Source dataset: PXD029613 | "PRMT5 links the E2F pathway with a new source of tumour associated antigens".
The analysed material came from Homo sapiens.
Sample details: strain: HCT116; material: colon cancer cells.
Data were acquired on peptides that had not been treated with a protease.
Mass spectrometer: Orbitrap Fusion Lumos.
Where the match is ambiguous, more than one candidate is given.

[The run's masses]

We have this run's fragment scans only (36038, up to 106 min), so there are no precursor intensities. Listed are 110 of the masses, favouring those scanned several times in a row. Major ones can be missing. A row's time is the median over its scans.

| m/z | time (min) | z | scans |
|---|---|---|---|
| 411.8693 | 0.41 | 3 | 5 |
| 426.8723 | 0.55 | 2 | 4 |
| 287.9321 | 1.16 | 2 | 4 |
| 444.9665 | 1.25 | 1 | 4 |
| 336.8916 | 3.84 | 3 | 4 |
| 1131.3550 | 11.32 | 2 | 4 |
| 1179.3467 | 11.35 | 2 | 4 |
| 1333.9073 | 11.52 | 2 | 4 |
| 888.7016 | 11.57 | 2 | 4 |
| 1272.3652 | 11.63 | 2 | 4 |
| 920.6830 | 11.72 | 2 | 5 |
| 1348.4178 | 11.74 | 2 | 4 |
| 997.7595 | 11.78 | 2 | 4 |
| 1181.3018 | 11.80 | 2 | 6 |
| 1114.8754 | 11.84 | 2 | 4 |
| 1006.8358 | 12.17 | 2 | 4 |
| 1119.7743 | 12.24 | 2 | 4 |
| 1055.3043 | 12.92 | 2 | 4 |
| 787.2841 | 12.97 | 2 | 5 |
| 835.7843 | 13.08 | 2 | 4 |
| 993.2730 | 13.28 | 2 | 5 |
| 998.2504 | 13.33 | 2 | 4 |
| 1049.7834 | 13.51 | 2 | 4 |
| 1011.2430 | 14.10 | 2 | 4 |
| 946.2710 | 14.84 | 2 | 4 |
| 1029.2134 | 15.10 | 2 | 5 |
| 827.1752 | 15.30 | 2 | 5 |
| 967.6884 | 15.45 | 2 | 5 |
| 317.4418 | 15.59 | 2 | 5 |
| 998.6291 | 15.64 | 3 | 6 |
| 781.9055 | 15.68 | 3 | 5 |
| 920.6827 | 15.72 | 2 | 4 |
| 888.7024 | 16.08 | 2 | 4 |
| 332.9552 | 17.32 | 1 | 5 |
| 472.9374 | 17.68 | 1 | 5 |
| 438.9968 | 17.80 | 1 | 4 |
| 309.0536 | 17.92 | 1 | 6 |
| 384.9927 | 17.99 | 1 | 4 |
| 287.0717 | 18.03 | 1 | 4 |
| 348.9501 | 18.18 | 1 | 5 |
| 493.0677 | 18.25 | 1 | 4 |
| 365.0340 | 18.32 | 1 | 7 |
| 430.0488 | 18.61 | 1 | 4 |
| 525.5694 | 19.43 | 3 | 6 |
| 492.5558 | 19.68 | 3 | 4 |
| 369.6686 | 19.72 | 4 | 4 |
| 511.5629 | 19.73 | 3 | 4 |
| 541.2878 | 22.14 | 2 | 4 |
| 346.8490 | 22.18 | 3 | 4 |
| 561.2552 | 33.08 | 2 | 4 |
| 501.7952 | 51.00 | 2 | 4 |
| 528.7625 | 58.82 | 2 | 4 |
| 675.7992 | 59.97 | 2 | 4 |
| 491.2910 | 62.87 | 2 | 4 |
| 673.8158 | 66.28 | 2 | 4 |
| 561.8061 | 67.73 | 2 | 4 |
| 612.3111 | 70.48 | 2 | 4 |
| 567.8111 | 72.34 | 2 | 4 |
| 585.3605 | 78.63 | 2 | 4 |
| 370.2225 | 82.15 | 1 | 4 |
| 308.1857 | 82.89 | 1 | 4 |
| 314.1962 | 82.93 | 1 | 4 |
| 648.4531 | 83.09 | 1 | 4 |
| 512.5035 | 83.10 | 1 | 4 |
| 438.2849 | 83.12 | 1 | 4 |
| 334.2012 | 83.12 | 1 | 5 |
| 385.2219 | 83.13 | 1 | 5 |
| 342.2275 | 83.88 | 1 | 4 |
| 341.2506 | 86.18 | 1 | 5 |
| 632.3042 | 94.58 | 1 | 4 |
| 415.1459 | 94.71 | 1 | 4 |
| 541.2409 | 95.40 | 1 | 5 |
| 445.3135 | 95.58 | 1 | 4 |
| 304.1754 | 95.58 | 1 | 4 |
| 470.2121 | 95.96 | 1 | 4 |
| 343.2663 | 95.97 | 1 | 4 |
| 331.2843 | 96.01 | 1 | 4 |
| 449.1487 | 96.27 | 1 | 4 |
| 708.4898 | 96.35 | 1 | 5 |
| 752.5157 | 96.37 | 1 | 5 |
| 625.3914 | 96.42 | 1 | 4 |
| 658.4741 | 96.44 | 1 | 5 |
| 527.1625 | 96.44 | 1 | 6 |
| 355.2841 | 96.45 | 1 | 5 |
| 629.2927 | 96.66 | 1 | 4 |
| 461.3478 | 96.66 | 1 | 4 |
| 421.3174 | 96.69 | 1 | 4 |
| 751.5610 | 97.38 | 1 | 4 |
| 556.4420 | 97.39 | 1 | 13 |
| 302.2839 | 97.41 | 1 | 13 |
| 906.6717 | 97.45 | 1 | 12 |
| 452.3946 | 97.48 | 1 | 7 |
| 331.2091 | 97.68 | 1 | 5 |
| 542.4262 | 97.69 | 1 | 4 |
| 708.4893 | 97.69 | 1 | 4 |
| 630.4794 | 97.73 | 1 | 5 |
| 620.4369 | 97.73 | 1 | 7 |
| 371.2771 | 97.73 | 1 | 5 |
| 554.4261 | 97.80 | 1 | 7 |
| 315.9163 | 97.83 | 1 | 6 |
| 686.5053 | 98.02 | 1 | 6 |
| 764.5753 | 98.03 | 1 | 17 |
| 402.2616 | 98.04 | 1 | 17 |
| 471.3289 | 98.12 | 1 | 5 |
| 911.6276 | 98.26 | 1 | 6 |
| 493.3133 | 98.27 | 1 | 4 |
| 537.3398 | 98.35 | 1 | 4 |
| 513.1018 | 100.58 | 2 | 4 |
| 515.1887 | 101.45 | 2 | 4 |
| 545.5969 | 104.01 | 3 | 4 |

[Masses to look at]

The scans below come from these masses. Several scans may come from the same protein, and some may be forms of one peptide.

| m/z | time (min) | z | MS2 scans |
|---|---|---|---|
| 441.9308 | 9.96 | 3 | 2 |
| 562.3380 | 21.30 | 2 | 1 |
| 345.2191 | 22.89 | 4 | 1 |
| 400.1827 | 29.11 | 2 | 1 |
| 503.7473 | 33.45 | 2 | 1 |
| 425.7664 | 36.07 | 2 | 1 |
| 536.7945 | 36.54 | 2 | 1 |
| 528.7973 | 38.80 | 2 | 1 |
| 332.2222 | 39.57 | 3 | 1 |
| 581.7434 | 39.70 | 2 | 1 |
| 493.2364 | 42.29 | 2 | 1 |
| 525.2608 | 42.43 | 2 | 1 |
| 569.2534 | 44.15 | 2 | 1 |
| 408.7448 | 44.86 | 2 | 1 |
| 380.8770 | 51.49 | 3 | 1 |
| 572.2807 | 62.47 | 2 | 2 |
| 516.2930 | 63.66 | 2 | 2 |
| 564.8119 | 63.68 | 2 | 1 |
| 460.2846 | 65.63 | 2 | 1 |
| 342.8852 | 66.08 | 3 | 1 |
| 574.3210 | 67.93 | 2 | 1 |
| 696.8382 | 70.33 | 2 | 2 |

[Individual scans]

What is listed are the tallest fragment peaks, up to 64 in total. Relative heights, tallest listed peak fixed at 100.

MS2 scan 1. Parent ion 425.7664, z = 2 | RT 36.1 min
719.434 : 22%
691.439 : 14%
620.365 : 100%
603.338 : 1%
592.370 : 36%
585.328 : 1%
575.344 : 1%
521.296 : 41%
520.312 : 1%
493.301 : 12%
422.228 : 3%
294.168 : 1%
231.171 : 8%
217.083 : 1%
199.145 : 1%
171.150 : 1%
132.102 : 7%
Assignments:
132.102 → y1
231.171 → y2
294.168 → b2
422.228 → b4
521.296 → b5
620.365 → b6
719.434 → b7
603.338 → b6-NH3
493.301 → a5
592.370 → a6
691.439 → a7
171.150 → int. VV-CO
199.145 → int. VV
First choice: HRGAVVVL - 98%
Protein: Protein unc-45 homolog A (UNC45A, Q9H3U1)

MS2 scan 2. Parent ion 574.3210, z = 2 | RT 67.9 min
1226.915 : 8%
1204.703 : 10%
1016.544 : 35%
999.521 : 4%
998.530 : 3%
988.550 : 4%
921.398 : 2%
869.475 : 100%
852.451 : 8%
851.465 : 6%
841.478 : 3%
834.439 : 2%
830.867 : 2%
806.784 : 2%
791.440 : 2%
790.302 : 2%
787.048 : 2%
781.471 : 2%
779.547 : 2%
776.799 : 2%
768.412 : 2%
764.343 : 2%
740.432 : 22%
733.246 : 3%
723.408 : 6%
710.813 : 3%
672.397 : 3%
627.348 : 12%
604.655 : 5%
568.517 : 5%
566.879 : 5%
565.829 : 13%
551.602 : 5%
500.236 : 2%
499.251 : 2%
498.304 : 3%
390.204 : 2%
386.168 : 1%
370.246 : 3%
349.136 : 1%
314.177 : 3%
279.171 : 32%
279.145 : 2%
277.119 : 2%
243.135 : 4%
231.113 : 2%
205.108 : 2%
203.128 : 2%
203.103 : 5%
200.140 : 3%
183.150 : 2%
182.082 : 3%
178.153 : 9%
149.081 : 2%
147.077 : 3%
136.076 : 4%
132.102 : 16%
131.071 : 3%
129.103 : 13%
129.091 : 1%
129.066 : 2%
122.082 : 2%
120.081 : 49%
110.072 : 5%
Assignments:
132.102 → y1
279.171 → y2
370.246 → b3
498.304 → b4
627.348 → b5
314.177 → b5^2
740.432 → b6
869.475 → b7
1016.544 → b8
390.204 → y3-H2O
723.408 → b6-NH3
851.465 → b7-H2O
852.451 → b7-NH3
998.530 → b8-H2O
999.521 → b8-NH3
841.478 → a7
988.550 → a8
243.135 → int. EL
277.119 → int. EF
386.168 → int. QQE
499.251 → int. LQQE
500.236 → int. QELE
120.081 → immonium F
First choice: KLQQELEFL - 99%
Protein: 26S proteasome regulatory subunit 6B (PSMC4, P43686)

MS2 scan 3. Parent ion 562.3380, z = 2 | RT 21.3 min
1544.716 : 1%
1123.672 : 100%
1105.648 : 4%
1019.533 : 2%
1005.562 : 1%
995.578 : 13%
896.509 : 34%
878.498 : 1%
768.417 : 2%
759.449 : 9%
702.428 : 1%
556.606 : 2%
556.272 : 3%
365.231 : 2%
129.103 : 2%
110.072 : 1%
Assignments:
702.428 → y7
759.449 → y8
896.509 → y9
995.578 → y10
365.231 → b3
129.103 → y1-H2O
878.498 → y9-H2O
1123.672 → prec
110.072 → immonium H
First choice: KVHGSLARAGK - 90%
Protein: Ubiquitin-like FUBI-ribosomal protein eS30 fusion protein (FAU, P62861)

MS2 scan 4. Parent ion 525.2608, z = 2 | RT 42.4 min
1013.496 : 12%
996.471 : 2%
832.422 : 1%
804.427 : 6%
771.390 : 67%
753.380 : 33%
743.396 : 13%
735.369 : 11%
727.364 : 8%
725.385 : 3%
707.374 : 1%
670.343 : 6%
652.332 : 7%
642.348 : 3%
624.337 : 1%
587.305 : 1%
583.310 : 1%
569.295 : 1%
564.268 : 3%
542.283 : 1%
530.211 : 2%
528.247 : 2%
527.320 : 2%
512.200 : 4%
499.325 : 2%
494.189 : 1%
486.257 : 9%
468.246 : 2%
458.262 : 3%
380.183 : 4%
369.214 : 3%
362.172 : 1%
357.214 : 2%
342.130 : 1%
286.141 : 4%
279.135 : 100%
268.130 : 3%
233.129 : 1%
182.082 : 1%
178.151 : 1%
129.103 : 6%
Assignments:
182.082 → y1
279.135 → y2
380.183 → y3
564.268 → y5
357.214 → b3
486.257 → b4
583.310 → b5
670.343 → b6
771.390 → b7
362.172 → y3-H2O
468.246 → b4-H2O
652.332 → b6-H2O
753.380 → b7-H2O
458.262 → a4
642.348 → a6
743.396 → a7
268.130 → int. PST-H2O
286.141 → int. PST
342.130 → int. DEP
First choice: KIDEPSTPY - 99%
Protein: Putative protein phosphatase inhibitor 2-like protein 1 (PPP1R2P1, Q96PQ5) (or a close relative)

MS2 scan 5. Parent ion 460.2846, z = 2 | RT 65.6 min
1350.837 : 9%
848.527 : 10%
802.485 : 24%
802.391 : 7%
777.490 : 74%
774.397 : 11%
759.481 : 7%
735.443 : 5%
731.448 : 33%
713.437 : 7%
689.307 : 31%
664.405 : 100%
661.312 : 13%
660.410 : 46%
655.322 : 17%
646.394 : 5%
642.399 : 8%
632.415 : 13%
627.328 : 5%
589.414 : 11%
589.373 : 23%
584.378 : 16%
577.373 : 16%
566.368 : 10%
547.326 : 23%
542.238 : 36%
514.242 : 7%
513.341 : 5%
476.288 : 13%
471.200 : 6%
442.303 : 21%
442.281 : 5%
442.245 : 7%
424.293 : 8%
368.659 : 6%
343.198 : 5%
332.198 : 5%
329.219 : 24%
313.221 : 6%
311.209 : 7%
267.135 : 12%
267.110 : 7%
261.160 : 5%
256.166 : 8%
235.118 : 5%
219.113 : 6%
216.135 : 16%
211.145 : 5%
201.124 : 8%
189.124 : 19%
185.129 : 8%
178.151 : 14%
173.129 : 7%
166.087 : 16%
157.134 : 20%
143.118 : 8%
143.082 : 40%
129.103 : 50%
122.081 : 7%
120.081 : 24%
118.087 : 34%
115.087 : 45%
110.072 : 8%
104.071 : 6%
Assignments:
118.087 → y1
189.124 → y2
577.373 → y5
664.405 → y6
777.490 → y7
848.527 → y8
143.082 → b2
256.166 → b3
343.198 → b4
584.378 → b6
731.448 → b7
802.485 → b8
646.394 → y6-H2O
759.481 → y7-H2O
566.368 → b6-H2O
713.437 → b7-H2O
115.087 → a2
157.134 → int. AL-CO
173.129 → int. LS-CO
185.129 → int. AL
201.124 → int. LS
216.135 → int. SK
219.113 → int. FA
261.160 → int. IF
311.209 → int. LSK-H2O
329.219 → int. LSK
332.198 → int. IFA
442.303 → int. LSKI
476.288 → int. SKIF
120.081 → immonium F
First choice: AALSKIFAV - 99%
Protein: Solute carrier family 25 member 32 (SLC25A32, Q9H2D1)

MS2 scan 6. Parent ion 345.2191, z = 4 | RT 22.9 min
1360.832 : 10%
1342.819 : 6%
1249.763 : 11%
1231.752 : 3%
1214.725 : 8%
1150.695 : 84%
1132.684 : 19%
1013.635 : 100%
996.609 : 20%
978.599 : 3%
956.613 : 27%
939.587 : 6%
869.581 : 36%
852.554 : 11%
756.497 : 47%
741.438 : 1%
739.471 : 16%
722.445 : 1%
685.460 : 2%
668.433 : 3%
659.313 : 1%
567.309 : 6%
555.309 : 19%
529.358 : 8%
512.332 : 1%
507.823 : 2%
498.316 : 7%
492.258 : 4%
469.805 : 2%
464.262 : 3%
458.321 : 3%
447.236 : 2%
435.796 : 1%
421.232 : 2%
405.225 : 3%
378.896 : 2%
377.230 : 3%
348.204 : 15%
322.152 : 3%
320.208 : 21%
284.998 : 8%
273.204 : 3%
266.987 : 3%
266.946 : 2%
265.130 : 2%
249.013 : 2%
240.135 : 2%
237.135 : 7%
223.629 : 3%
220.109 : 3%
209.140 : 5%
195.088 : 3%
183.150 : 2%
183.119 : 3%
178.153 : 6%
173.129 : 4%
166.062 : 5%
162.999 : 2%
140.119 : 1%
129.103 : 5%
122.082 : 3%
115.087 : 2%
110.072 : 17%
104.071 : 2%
Compared with scan 3, the neutral mass is about 254.19 Da heavier. Moved by the same mass: that scan's y7 to 956.613 (y9 here), y8 to 1013.635 (y10 here), y9 to 1150.695 (y11 here), y10 to 1249.763 (y12 here).
Assignments:
273.204 → y2
458.321 → y4
529.358 → y5
685.460 → y6
756.497 → y7
869.581 → y8
956.613 → y9
1013.635 → y10
1150.695 → y11
1249.763 → y12
183.119 → b3^2
512.332 → y5-NH3
668.433 → y6-NH3
739.471 → y7-NH3
852.554 → y8-NH3
939.587 → y9-NH3
469.805 → y9-H2O^2
996.609 → y10-NH3
498.316 → y10-H2O^2
1132.684 → y11-H2O
1231.752 → y12-H2O
348.204 → b3-NH3
405.225 → b4-NH3
492.258 → b5-NH3
195.088 → int. HG
209.140 → int. VH-CO
237.135 → int. VH
110.072 → immonium H
First choice: KVHGSLARAGKVR-[-0.9840] - 99%
Protein: Ubiquitin-like FUBI-ribosomal protein eS30 fusion protein (FAU, P62861)

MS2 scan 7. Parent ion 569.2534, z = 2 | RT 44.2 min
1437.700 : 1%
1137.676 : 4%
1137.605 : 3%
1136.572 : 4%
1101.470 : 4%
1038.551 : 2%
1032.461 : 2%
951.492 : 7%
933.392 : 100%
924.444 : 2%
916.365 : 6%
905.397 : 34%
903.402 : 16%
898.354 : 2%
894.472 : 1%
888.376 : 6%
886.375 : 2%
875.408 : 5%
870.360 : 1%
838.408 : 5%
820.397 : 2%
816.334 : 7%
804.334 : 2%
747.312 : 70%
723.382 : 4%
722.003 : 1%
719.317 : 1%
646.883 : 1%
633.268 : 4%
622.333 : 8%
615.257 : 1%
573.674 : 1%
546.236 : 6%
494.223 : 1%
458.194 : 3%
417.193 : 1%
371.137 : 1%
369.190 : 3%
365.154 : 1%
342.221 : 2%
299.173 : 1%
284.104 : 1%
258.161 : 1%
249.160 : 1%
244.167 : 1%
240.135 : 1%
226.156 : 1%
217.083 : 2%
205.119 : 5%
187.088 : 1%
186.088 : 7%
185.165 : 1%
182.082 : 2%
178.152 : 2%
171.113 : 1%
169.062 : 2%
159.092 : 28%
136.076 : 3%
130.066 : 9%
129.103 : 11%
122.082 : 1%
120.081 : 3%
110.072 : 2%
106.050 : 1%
Assignments:
106.050 → y1
205.119 → y2
417.193 → b3
546.236 → b4
633.268 → b5
747.312 → b6
933.392 → b7
1032.461 → b8
615.257 → b5-H2O
365.154 → b6-H2O^2
916.365 → b7-NH3
458.194 → b7-H2O^2
719.317 → a6
905.397 → a7
217.083 → int. ES
159.092 → immonium W
First choice: REMESNWVS - 99%
Protein: Pre-mRNA-splicing factor SPF27 (BCAS2, O75934)

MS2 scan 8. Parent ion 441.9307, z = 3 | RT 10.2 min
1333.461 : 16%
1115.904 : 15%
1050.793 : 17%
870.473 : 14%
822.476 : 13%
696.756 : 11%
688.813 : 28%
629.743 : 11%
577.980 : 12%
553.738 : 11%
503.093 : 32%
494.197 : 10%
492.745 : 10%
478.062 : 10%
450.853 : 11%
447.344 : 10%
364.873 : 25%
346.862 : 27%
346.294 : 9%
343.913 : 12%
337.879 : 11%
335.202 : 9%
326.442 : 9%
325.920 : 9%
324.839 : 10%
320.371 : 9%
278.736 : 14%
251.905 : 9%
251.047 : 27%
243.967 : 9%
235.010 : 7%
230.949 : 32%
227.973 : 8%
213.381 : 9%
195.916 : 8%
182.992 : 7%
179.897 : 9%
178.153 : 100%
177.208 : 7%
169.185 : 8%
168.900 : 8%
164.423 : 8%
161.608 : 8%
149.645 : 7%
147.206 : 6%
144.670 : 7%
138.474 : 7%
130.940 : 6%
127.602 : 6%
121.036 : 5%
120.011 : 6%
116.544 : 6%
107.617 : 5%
Assignments: no assignments
First choice: not identified

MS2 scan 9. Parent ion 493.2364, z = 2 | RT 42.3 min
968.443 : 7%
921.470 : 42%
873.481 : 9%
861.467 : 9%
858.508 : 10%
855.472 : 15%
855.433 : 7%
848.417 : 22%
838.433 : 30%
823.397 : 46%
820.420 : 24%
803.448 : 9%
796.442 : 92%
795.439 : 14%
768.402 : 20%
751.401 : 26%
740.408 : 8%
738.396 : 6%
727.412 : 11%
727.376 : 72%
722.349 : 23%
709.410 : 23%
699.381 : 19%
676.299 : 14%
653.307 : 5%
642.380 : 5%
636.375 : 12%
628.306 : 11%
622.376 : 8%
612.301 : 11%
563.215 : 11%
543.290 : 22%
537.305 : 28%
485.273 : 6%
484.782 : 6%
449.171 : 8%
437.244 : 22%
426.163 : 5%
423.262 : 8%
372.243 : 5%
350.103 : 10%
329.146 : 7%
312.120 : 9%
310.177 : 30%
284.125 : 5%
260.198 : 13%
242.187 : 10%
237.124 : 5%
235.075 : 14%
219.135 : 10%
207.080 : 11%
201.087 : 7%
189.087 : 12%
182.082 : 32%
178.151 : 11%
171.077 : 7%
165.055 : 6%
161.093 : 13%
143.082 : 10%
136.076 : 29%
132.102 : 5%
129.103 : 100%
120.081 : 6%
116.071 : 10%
Assignments:
182.082 → y1
310.177 → y2
423.262 → y3
537.305 → y4
636.375 → y5
751.401 → y6
838.433 → y7
235.075 → b2
350.103 → b3
449.171 → b4
563.215 → b5
676.299 → b6
820.420 → y7-H2O
171.077 → b2-CH4SO
612.301 → b6-CH4SO
207.080 → a2
329.146 → int. DVN
136.076 → immonium Y
First choice: M[+15.9949]SDVNLKY - 99%
Protein: Microtubule-actin cross-linking factor 1, isoforms 1/2/3/4/5 (MACF1, Q9UPN3)
Another precursor seems to contribute: GADDRLVKI [z=2] - y1 132.102, y2 260.198, b6 628.306, b7 727.376, b8 855.472, y7 858.508

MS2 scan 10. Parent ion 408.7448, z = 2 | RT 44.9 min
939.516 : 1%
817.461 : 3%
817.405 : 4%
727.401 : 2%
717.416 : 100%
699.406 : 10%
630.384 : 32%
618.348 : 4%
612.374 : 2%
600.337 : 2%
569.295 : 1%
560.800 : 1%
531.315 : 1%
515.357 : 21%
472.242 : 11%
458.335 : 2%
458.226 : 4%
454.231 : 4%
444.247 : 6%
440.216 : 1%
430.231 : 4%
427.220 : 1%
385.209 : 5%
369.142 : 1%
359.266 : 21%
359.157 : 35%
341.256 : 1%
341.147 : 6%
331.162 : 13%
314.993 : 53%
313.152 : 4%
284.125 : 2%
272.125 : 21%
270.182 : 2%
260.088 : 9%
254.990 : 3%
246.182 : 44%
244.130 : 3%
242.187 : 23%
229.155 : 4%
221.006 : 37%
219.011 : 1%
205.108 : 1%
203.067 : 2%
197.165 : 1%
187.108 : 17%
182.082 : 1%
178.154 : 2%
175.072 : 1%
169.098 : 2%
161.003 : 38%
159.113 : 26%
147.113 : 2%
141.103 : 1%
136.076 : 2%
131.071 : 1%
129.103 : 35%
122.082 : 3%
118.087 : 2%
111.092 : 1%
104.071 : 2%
Assignments:
118.087 → y1
246.182 → y2
359.266 → y3
458.335 → y4
515.357 → y5
630.384 → y6
717.416 → y7
187.108 → b2
359.157 → b4
458.226 → b5
699.406 → b7
229.155 → y2-NH3
341.256 → y3-H2O
612.374 → y6-H2O
169.098 → b2-H2O
284.125 → b3-H2O
341.147 → b4-H2O
440.216 → b5-H2O
159.113 → a2
331.162 → a4
430.231 → a5
175.072 → int. SD-CO
203.067 → int. SD
242.187 → int. IK
260.088 → int. SDG
270.182 → int. GVI
272.125 → int. DGV
385.209 → int. DGVI
First choice: VSDGVIKV - 99%
Protein: Cofilin-1 (CFL1, P23528)

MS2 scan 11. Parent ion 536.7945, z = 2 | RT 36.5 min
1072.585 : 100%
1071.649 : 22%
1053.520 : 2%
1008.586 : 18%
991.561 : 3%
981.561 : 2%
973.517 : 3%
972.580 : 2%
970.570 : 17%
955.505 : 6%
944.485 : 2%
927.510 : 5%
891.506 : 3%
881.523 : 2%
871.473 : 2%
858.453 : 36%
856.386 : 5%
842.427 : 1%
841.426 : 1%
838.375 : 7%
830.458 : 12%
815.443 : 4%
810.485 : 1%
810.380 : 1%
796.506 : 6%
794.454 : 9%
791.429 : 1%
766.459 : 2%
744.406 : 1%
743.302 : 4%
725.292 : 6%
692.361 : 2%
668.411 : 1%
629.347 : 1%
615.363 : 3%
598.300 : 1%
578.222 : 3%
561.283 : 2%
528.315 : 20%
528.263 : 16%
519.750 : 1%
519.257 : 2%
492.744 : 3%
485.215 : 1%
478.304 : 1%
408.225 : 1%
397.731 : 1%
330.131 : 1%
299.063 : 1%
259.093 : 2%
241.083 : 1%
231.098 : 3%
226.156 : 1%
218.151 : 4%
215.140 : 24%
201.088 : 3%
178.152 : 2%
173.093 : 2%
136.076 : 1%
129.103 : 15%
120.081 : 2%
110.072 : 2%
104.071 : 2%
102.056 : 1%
Assignments:
215.140 → y2
668.411 → y6
796.506 → y7
561.283 → b4
858.453 → b7
955.505 → b8
794.454 → b7-CH4SO
841.426 → b7-NH3
891.506 → b8-CH4SO
830.458 → a7
927.510 → a8
1072.585 → prec
102.056 → immonium E
842.427 → b7-NH3 13C
First choice: M[+15.9949]EKRPSLPV - 99%
Protein: Uncharacterized protein KIAA0040 (KIAA0040, Q15053)

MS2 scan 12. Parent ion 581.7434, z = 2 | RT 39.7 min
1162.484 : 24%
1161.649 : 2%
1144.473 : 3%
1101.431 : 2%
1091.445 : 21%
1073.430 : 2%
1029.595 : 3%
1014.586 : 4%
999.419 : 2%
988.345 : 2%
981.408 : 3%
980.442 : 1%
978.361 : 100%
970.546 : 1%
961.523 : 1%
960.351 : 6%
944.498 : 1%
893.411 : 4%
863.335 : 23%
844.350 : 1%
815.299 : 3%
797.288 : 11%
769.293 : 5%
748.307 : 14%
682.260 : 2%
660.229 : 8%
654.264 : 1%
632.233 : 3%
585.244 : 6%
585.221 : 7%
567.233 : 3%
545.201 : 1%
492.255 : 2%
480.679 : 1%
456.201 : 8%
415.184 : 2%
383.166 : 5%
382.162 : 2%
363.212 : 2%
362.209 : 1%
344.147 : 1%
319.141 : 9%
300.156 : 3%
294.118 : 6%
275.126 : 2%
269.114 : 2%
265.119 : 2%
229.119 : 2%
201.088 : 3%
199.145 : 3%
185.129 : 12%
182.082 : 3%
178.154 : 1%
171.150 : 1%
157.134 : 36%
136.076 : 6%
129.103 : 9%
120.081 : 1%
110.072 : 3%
Assignments:
182.082 → y1
319.141 → y2
456.201 → y3
585.244 → y4
748.307 → y5
863.335 → y6
978.361 → y7
1091.445 → y8
185.129 → b2
300.156 → b3
415.184 → b4
844.350 → b7
981.408 → b8
567.233 → y4-H2O
960.351 → y7-H2O
480.679 → y7-H2O^2
1073.430 → y8-H2O
157.134 → a2
1162.484 → prec
229.119 → int. LD
275.126 → int. HH
344.147 → int. LDD
545.201 → int. DYEH
110.072 → immonium H
136.076 → immonium Y
First choice: ALDDYEHHY - 99%
Protein: Zinc finger protein 511 (ZNF511, Q8NB15)

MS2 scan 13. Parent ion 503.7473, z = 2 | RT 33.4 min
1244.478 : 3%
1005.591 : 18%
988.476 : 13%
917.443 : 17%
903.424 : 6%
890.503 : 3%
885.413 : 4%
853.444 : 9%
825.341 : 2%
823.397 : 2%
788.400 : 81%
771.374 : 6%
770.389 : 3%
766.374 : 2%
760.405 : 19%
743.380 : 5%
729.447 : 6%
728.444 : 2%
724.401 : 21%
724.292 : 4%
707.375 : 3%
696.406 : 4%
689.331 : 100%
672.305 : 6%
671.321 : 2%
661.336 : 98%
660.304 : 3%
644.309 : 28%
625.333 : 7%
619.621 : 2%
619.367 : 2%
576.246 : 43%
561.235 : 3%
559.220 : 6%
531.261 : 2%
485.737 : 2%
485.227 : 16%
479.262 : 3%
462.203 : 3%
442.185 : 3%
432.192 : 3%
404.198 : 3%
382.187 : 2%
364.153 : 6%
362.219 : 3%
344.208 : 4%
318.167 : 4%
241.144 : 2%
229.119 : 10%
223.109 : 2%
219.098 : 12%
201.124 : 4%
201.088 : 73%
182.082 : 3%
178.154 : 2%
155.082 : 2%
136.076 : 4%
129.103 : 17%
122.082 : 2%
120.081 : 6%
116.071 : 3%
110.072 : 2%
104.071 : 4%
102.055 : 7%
Assignments:
219.098 → y2
318.167 → y3
462.203 → b4
576.246 → b5
689.331 → b6
788.400 → b7
917.443 → b8
201.088 → y2-H2O
559.220 → b5-NH3
625.333 → b6-CH4SO
671.321 → b6-H2O
672.305 → b6-NH3
724.401 → b7-CH4SO
770.389 → b7-H2O
771.374 → b7-NH3
853.444 → b8-CH4SO
661.336 → a6
760.405 → a7
201.124 → int. VE-CO
229.119 → int. VE
432.192 → int. GM[+15.9949]NI
102.055 → immonium E
First choice: KEGM[+15.9949]NIVEA - 99%
Protein: Peptidyl-prolyl cis-trans isomerase A (PPIA, P62937)

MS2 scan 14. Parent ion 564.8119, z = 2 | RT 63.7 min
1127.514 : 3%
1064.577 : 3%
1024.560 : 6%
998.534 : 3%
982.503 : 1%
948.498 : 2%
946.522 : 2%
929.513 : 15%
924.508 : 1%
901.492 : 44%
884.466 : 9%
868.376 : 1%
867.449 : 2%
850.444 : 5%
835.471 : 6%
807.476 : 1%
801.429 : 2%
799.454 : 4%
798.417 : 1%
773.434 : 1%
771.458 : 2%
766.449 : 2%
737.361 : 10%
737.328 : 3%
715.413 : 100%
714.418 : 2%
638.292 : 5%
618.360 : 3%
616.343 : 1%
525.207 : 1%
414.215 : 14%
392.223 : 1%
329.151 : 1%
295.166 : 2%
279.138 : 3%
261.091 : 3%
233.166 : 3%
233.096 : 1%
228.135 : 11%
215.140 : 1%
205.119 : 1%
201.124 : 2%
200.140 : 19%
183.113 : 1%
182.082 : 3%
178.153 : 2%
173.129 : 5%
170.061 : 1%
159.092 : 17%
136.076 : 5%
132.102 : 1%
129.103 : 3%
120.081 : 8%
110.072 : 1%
Assignments:
205.119 → y2
618.360 → y6
715.413 → y7
901.492 → y8
228.135 → b2
414.215 → b3
924.508 → b8
884.466 → y8-NH3
200.140 → a2
173.129 → int. LS-CO
183.113 → int. LS-H2O
201.124 → int. LS
159.092 → immonium W
First choice: NLWPGRLSSV - 90%
Protein: Uncharacterized protein KIAA2013 (KIAA2013, Q8IYS2)

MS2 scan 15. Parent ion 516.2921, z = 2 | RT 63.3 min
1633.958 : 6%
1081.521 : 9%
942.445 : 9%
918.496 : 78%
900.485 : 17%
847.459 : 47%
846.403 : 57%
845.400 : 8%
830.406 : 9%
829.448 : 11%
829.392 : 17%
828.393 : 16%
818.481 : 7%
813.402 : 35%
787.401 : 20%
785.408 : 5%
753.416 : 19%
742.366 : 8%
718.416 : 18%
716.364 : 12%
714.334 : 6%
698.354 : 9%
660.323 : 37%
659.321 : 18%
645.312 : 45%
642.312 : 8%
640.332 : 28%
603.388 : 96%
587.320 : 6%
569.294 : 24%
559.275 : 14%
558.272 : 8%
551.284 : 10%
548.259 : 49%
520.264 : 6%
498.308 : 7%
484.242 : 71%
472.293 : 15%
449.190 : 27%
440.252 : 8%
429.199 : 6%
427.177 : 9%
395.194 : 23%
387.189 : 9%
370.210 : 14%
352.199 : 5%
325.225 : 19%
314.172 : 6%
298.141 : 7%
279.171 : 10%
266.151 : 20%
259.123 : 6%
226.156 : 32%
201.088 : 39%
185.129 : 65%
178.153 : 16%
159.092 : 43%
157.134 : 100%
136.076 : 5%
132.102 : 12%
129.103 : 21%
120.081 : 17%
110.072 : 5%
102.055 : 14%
Assignments:
132.102 → y1
279.171 → y2
603.388 → y5
718.416 → y6
847.459 → y7
918.496 → y8
185.129 → b2
314.172 → b3
429.199 → b4
753.416 → b7
900.485 → b8
829.448 → y7-H2O
157.134 → a2
325.225 → int. PKV
440.252 → int. DPKV
472.293 → int. PKVF
102.055 → immonium E
120.081 → immonium F
First choice: IAEDPKVFL - 99%
Protein: Consortin (CNST, Q6PJW8)
Another precursor seems to contribute: ALWTGMHTI [z=2] - y3 370.210, y5 558.272, y6 659.321, b6 660.323, y7 845.400

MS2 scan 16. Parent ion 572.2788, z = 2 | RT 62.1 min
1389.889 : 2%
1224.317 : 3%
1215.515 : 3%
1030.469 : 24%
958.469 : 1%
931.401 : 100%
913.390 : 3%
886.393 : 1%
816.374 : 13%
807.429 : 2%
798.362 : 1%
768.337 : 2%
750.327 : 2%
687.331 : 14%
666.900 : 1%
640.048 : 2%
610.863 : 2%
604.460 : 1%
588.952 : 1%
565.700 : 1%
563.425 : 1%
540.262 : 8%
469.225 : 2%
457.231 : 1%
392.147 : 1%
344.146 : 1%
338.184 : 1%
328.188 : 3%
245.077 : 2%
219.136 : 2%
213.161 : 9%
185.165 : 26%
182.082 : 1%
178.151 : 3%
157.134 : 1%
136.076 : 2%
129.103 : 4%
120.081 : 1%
Assignments:
182.082 → y1
338.184 → y2
469.225 → y3
540.262 → y4
687.331 → y5
816.374 → y6
931.401 → y7
1030.469 → y8
213.161 → b2
328.188 → b3
457.231 → b4
798.362 → y6-H2O
913.390 → y7-H2O
185.165 → a2
245.077 → int. DE
344.146 → int. VDE
392.147 → int. DEF
120.081 → immonium F
136.076 → immonium Y
First choice: IVDEFAMRY - 99%
Protein: Protein unc-13 homolog A (UNC13A, Q9UPW8) (or a close relative)

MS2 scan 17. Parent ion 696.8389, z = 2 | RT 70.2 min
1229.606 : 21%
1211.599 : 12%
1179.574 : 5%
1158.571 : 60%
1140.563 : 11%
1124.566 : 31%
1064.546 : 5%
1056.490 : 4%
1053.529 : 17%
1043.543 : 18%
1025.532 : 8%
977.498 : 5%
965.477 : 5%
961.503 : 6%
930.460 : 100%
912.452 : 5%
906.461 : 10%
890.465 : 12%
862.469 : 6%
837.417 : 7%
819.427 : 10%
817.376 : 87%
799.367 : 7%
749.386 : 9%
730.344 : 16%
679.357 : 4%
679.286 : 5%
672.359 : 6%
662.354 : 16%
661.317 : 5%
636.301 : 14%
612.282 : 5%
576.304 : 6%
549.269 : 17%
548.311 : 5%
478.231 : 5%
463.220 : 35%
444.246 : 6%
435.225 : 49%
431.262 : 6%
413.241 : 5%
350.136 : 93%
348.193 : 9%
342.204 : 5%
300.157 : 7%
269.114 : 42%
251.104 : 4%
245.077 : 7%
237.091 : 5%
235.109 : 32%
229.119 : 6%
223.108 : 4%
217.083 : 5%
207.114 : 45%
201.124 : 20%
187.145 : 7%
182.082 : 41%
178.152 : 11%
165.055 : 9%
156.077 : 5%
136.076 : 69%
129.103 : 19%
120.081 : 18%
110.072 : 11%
Assignments:
182.082 → y1
269.114 → y2
730.344 → y6
817.376 → y7
930.460 → y8
1043.543 → y9
1158.571 → y10
1229.606 → y11
235.109 → b2
350.136 → b3
463.220 → b4
576.304 → b5
906.461 → b8
1053.529 → b9
1124.566 → b10
1211.599 → b11
251.104 → y2-H2O
799.367 → y7-H2O
912.452 → y8-H2O
1025.532 → y9-H2O
1140.563 → y10-H2O
207.114 → a2
435.225 → a4
548.311 → a5
201.124 → int. IS
229.119 → int. DI
300.157 → int. ADI
342.204 → int. DII
413.241 → int. ADII
444.246 → int. ISKD
478.231 → int. SKDF
120.081 → immonium F
136.076 → immonium Y
First choice: YADIISKDFASY - 99%
Protein: Protein unc-13 homolog A (UNC13A, Q9UPW8)

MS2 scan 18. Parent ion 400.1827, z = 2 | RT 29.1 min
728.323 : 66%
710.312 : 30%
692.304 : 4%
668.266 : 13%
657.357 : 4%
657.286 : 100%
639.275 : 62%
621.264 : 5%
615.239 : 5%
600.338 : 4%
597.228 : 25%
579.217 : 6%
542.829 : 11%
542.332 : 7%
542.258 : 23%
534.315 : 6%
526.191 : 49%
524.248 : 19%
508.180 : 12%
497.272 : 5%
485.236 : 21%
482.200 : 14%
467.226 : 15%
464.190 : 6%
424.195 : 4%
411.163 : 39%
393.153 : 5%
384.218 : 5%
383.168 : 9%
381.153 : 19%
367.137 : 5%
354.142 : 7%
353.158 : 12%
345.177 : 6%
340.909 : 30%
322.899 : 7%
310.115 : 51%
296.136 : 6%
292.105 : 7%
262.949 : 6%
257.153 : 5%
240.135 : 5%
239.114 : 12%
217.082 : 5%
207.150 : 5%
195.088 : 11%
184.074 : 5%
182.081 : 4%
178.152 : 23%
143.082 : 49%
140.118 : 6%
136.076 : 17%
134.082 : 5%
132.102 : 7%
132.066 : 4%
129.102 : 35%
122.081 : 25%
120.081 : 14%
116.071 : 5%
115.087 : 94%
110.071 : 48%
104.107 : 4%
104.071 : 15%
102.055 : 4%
Assignments:
132.102 → y1
485.236 → y4
542.258 → y5
657.286 → y6
728.323 → y7
143.082 → b2
668.266 → b7
467.226 → y4-H2O
524.248 → y5-H2O
639.275 → y6-H2O
710.312 → y7-H2O
115.087 → a2
195.088 → int. GH
217.082 → int. TD
239.114 → int. HT
296.136 → int. GHT
310.115 → int. DGH
354.142 → int. HTD
381.153 → int. ADGH
411.163 → int. DGHT
110.071 → immonium H
First choice: AADGHTDL - 99%
Protein: Ras GTPase-activating-like protein IQGAP3 (IQGAP3, Q86VI3)

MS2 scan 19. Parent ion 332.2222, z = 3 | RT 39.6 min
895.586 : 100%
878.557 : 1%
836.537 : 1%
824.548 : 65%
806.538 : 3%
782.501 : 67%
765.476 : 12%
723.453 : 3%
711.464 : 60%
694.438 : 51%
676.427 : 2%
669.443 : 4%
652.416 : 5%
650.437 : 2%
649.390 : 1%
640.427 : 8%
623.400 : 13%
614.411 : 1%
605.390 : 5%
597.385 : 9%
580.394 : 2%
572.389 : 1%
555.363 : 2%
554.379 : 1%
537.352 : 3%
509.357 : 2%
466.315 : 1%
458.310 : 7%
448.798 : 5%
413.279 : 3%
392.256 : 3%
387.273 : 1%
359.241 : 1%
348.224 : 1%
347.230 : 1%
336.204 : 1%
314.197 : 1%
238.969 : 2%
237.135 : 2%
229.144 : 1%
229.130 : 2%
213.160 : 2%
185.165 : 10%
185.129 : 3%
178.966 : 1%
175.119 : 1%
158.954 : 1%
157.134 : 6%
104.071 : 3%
Assignments:
359.241 → y3
458.310 → y4
614.411 → y5
711.464 → y6
782.501 → y7
895.586 → y8
213.160 → b2
537.352 → b5
229.130 → y2-NH3
597.385 → y5-NH3
694.438 → y6-NH3
765.476 → y7-NH3
878.557 → y8-NH3
185.165 → a2
509.357 → a5
157.134 → int. LA-CO
185.129 → int. LA
466.315 → int. PRVL
First choice: VLAPRVLRA - 99%
Protein: Reticulocalbin-1 (RCN1, Q15293)

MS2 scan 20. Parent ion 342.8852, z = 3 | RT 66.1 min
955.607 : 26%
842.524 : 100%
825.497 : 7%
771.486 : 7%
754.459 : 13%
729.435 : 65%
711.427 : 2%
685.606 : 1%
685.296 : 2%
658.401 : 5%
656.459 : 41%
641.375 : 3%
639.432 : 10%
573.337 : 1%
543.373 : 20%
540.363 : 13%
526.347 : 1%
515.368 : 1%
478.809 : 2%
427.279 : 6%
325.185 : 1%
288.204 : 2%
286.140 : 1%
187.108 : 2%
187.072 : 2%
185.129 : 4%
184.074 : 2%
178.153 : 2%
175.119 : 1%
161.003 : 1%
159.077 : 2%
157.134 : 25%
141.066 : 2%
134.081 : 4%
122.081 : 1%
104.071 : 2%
Assignments:
288.204 → y2
656.459 → y5
771.486 → y6
842.524 → y7
955.607 → y8
185.129 → b2
427.279 → y3-NH3
540.363 → y4-NH3
639.432 → y5-NH3
754.459 → y6-NH3
825.497 → y7-NH3
157.134 → a2
159.077 → int. AD-CO
187.072 → int. AD
286.140 → int. ADV
First choice: ALADVLRRL - 99%
Protein: Echinoderm microtubule-associated protein-like 4 (EML4, Q9HC35)

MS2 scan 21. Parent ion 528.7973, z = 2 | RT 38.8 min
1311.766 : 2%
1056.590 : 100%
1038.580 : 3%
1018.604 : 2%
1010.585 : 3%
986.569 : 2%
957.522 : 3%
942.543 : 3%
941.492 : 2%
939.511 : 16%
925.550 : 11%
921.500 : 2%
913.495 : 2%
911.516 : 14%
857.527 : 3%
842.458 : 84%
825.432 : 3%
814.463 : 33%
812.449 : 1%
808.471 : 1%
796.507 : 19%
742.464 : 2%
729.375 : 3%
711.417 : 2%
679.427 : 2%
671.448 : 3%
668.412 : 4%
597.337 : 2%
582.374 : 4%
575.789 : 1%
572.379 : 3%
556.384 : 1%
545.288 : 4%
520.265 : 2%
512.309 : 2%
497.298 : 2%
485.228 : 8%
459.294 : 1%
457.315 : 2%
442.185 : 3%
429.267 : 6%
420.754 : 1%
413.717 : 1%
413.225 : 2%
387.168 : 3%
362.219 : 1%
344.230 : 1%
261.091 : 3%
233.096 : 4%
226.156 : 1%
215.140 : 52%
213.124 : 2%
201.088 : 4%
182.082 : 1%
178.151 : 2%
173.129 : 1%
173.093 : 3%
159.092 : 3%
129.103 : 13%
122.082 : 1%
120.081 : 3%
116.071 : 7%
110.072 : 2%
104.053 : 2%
Compared with scan 11, this peptide measures about 15.99 Da lighter. The peaks in common include that scan's y2, y6 and y7. Shifted by that mass: scan 11's b4 to 545.288, b7 to 842.458, b8 to 939.511.
Assignments:
215.140 → y2
512.309 → y5
668.412 → y6
796.507 → y7
925.550 → y8
261.091 → b2
545.288 → b4
729.375 → b6
842.458 → b7
939.511 → b8
825.432 → b7-NH3
921.500 → b8-H2O
233.096 → a2
814.463 → a7
911.516 → a8
1056.590 → prec
104.053 → immonium M
First choice: MEKRPSLPV - 99%
Protein: Uncharacterized protein KIAA0040 (KIAA0040, Q15053)

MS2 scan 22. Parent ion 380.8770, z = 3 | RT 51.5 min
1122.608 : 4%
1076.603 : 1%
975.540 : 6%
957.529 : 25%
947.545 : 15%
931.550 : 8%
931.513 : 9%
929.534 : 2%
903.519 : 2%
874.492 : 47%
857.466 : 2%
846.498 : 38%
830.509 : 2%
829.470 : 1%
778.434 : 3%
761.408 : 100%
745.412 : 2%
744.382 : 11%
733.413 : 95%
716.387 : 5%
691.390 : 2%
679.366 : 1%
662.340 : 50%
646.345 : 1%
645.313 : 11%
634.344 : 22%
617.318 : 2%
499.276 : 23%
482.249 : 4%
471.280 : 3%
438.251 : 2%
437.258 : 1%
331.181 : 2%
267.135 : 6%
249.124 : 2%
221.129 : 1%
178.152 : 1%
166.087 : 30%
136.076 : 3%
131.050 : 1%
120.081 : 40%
Assignments:
166.087 → y1
267.135 → y2
499.276 → b4
662.340 → b5
761.408 → b6
874.492 → b7
975.540 → b8
249.124 → y2-H2O
482.249 → b4-NH3
645.313 → b5-NH3
744.382 → b6-NH3
857.466 → b7-NH3
957.529 → b8-H2O
471.280 → a4
634.344 → a5
733.413 → a6
846.498 → a7
947.545 → a8
120.081 → immonium F
136.076 → immonium Y
First choice: RRGEYVLTF - 99%
Protein: SH2B adapter protein 1 (SH2B1, Q9NRF2) (or a close relative)

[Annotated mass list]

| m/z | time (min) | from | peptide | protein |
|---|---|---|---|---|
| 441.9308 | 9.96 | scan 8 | not assigned | - |
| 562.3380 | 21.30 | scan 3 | KVHGSLARAGK | FAU |
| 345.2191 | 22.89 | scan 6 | KVHGSLARAGKVR-[-0.9840] | FAU |
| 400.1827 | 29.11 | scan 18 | AADGHTDL | IQGAP3 |
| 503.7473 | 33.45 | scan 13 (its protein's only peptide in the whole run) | KEGM[+15.9949]NIVEA | PPIA (rests on one peptide) |
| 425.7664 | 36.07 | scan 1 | HRGAVVVL | UNC45A |
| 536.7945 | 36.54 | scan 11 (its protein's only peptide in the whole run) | M[+15.9949]EKRPSLPV | KIAA0040 (rests on one peptide) |
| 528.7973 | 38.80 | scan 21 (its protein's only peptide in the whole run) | MEKRPSLPV | KIAA0040 (rests on one peptide) |
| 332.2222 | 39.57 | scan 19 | VLAPRVLRA | RCN1 |
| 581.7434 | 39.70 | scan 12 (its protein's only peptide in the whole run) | ALDDYEHHY | ZNF511 (rests on one peptide) |
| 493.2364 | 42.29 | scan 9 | M[+15.9949]SDVNLKY | MACF1 |
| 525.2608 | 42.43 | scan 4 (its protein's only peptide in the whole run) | KIDEPSTPY | PPP1R2P1 (or a close relative) (rests on one peptide) |
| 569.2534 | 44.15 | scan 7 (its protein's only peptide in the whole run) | REMESNWVS | BCAS2 (rests on one peptide) |
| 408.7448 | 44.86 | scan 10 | VSDGVIKV | CFL1 |
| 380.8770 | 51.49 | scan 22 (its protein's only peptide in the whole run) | RRGEYVLTF | SH2B1 (or a close relative) (rests on one peptide) |
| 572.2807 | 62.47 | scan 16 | IVDEFAMRY | UNC13A (or a close relative) |
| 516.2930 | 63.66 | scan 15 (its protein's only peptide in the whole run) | IAEDPKVFL | CNST (rests on one peptide) |
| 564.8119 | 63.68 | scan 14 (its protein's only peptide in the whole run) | NLWPGRLSSV | KIAA2013 (rests on one peptide) |
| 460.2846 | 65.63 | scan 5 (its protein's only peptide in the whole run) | AALSKIFAV | SLC25A32 (rests on one peptide) |
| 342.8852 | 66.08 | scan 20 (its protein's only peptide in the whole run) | ALADVLRRL | EML4 (rests on one peptide) |
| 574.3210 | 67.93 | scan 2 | KLQQELEFL | PSMC4 |
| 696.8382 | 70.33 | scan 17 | YADIISKDFASY | UNC13A |

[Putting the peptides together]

- Scans 3 and 6: 2 peptides of Ubiquitin-like FUBI-ribosomal protein eS30 fusion protein (FAU, P62861). These scans cover residues 75-87 of its 133 residues.
- Scans 16 and 17: 2 peptides of Protein unc-13 homolog A (UNC13A, Q9UPW8). These scans cover residues 861-869 and 1232-1243 of its 1703 residues. 1 of the peptides could also come from a close relative.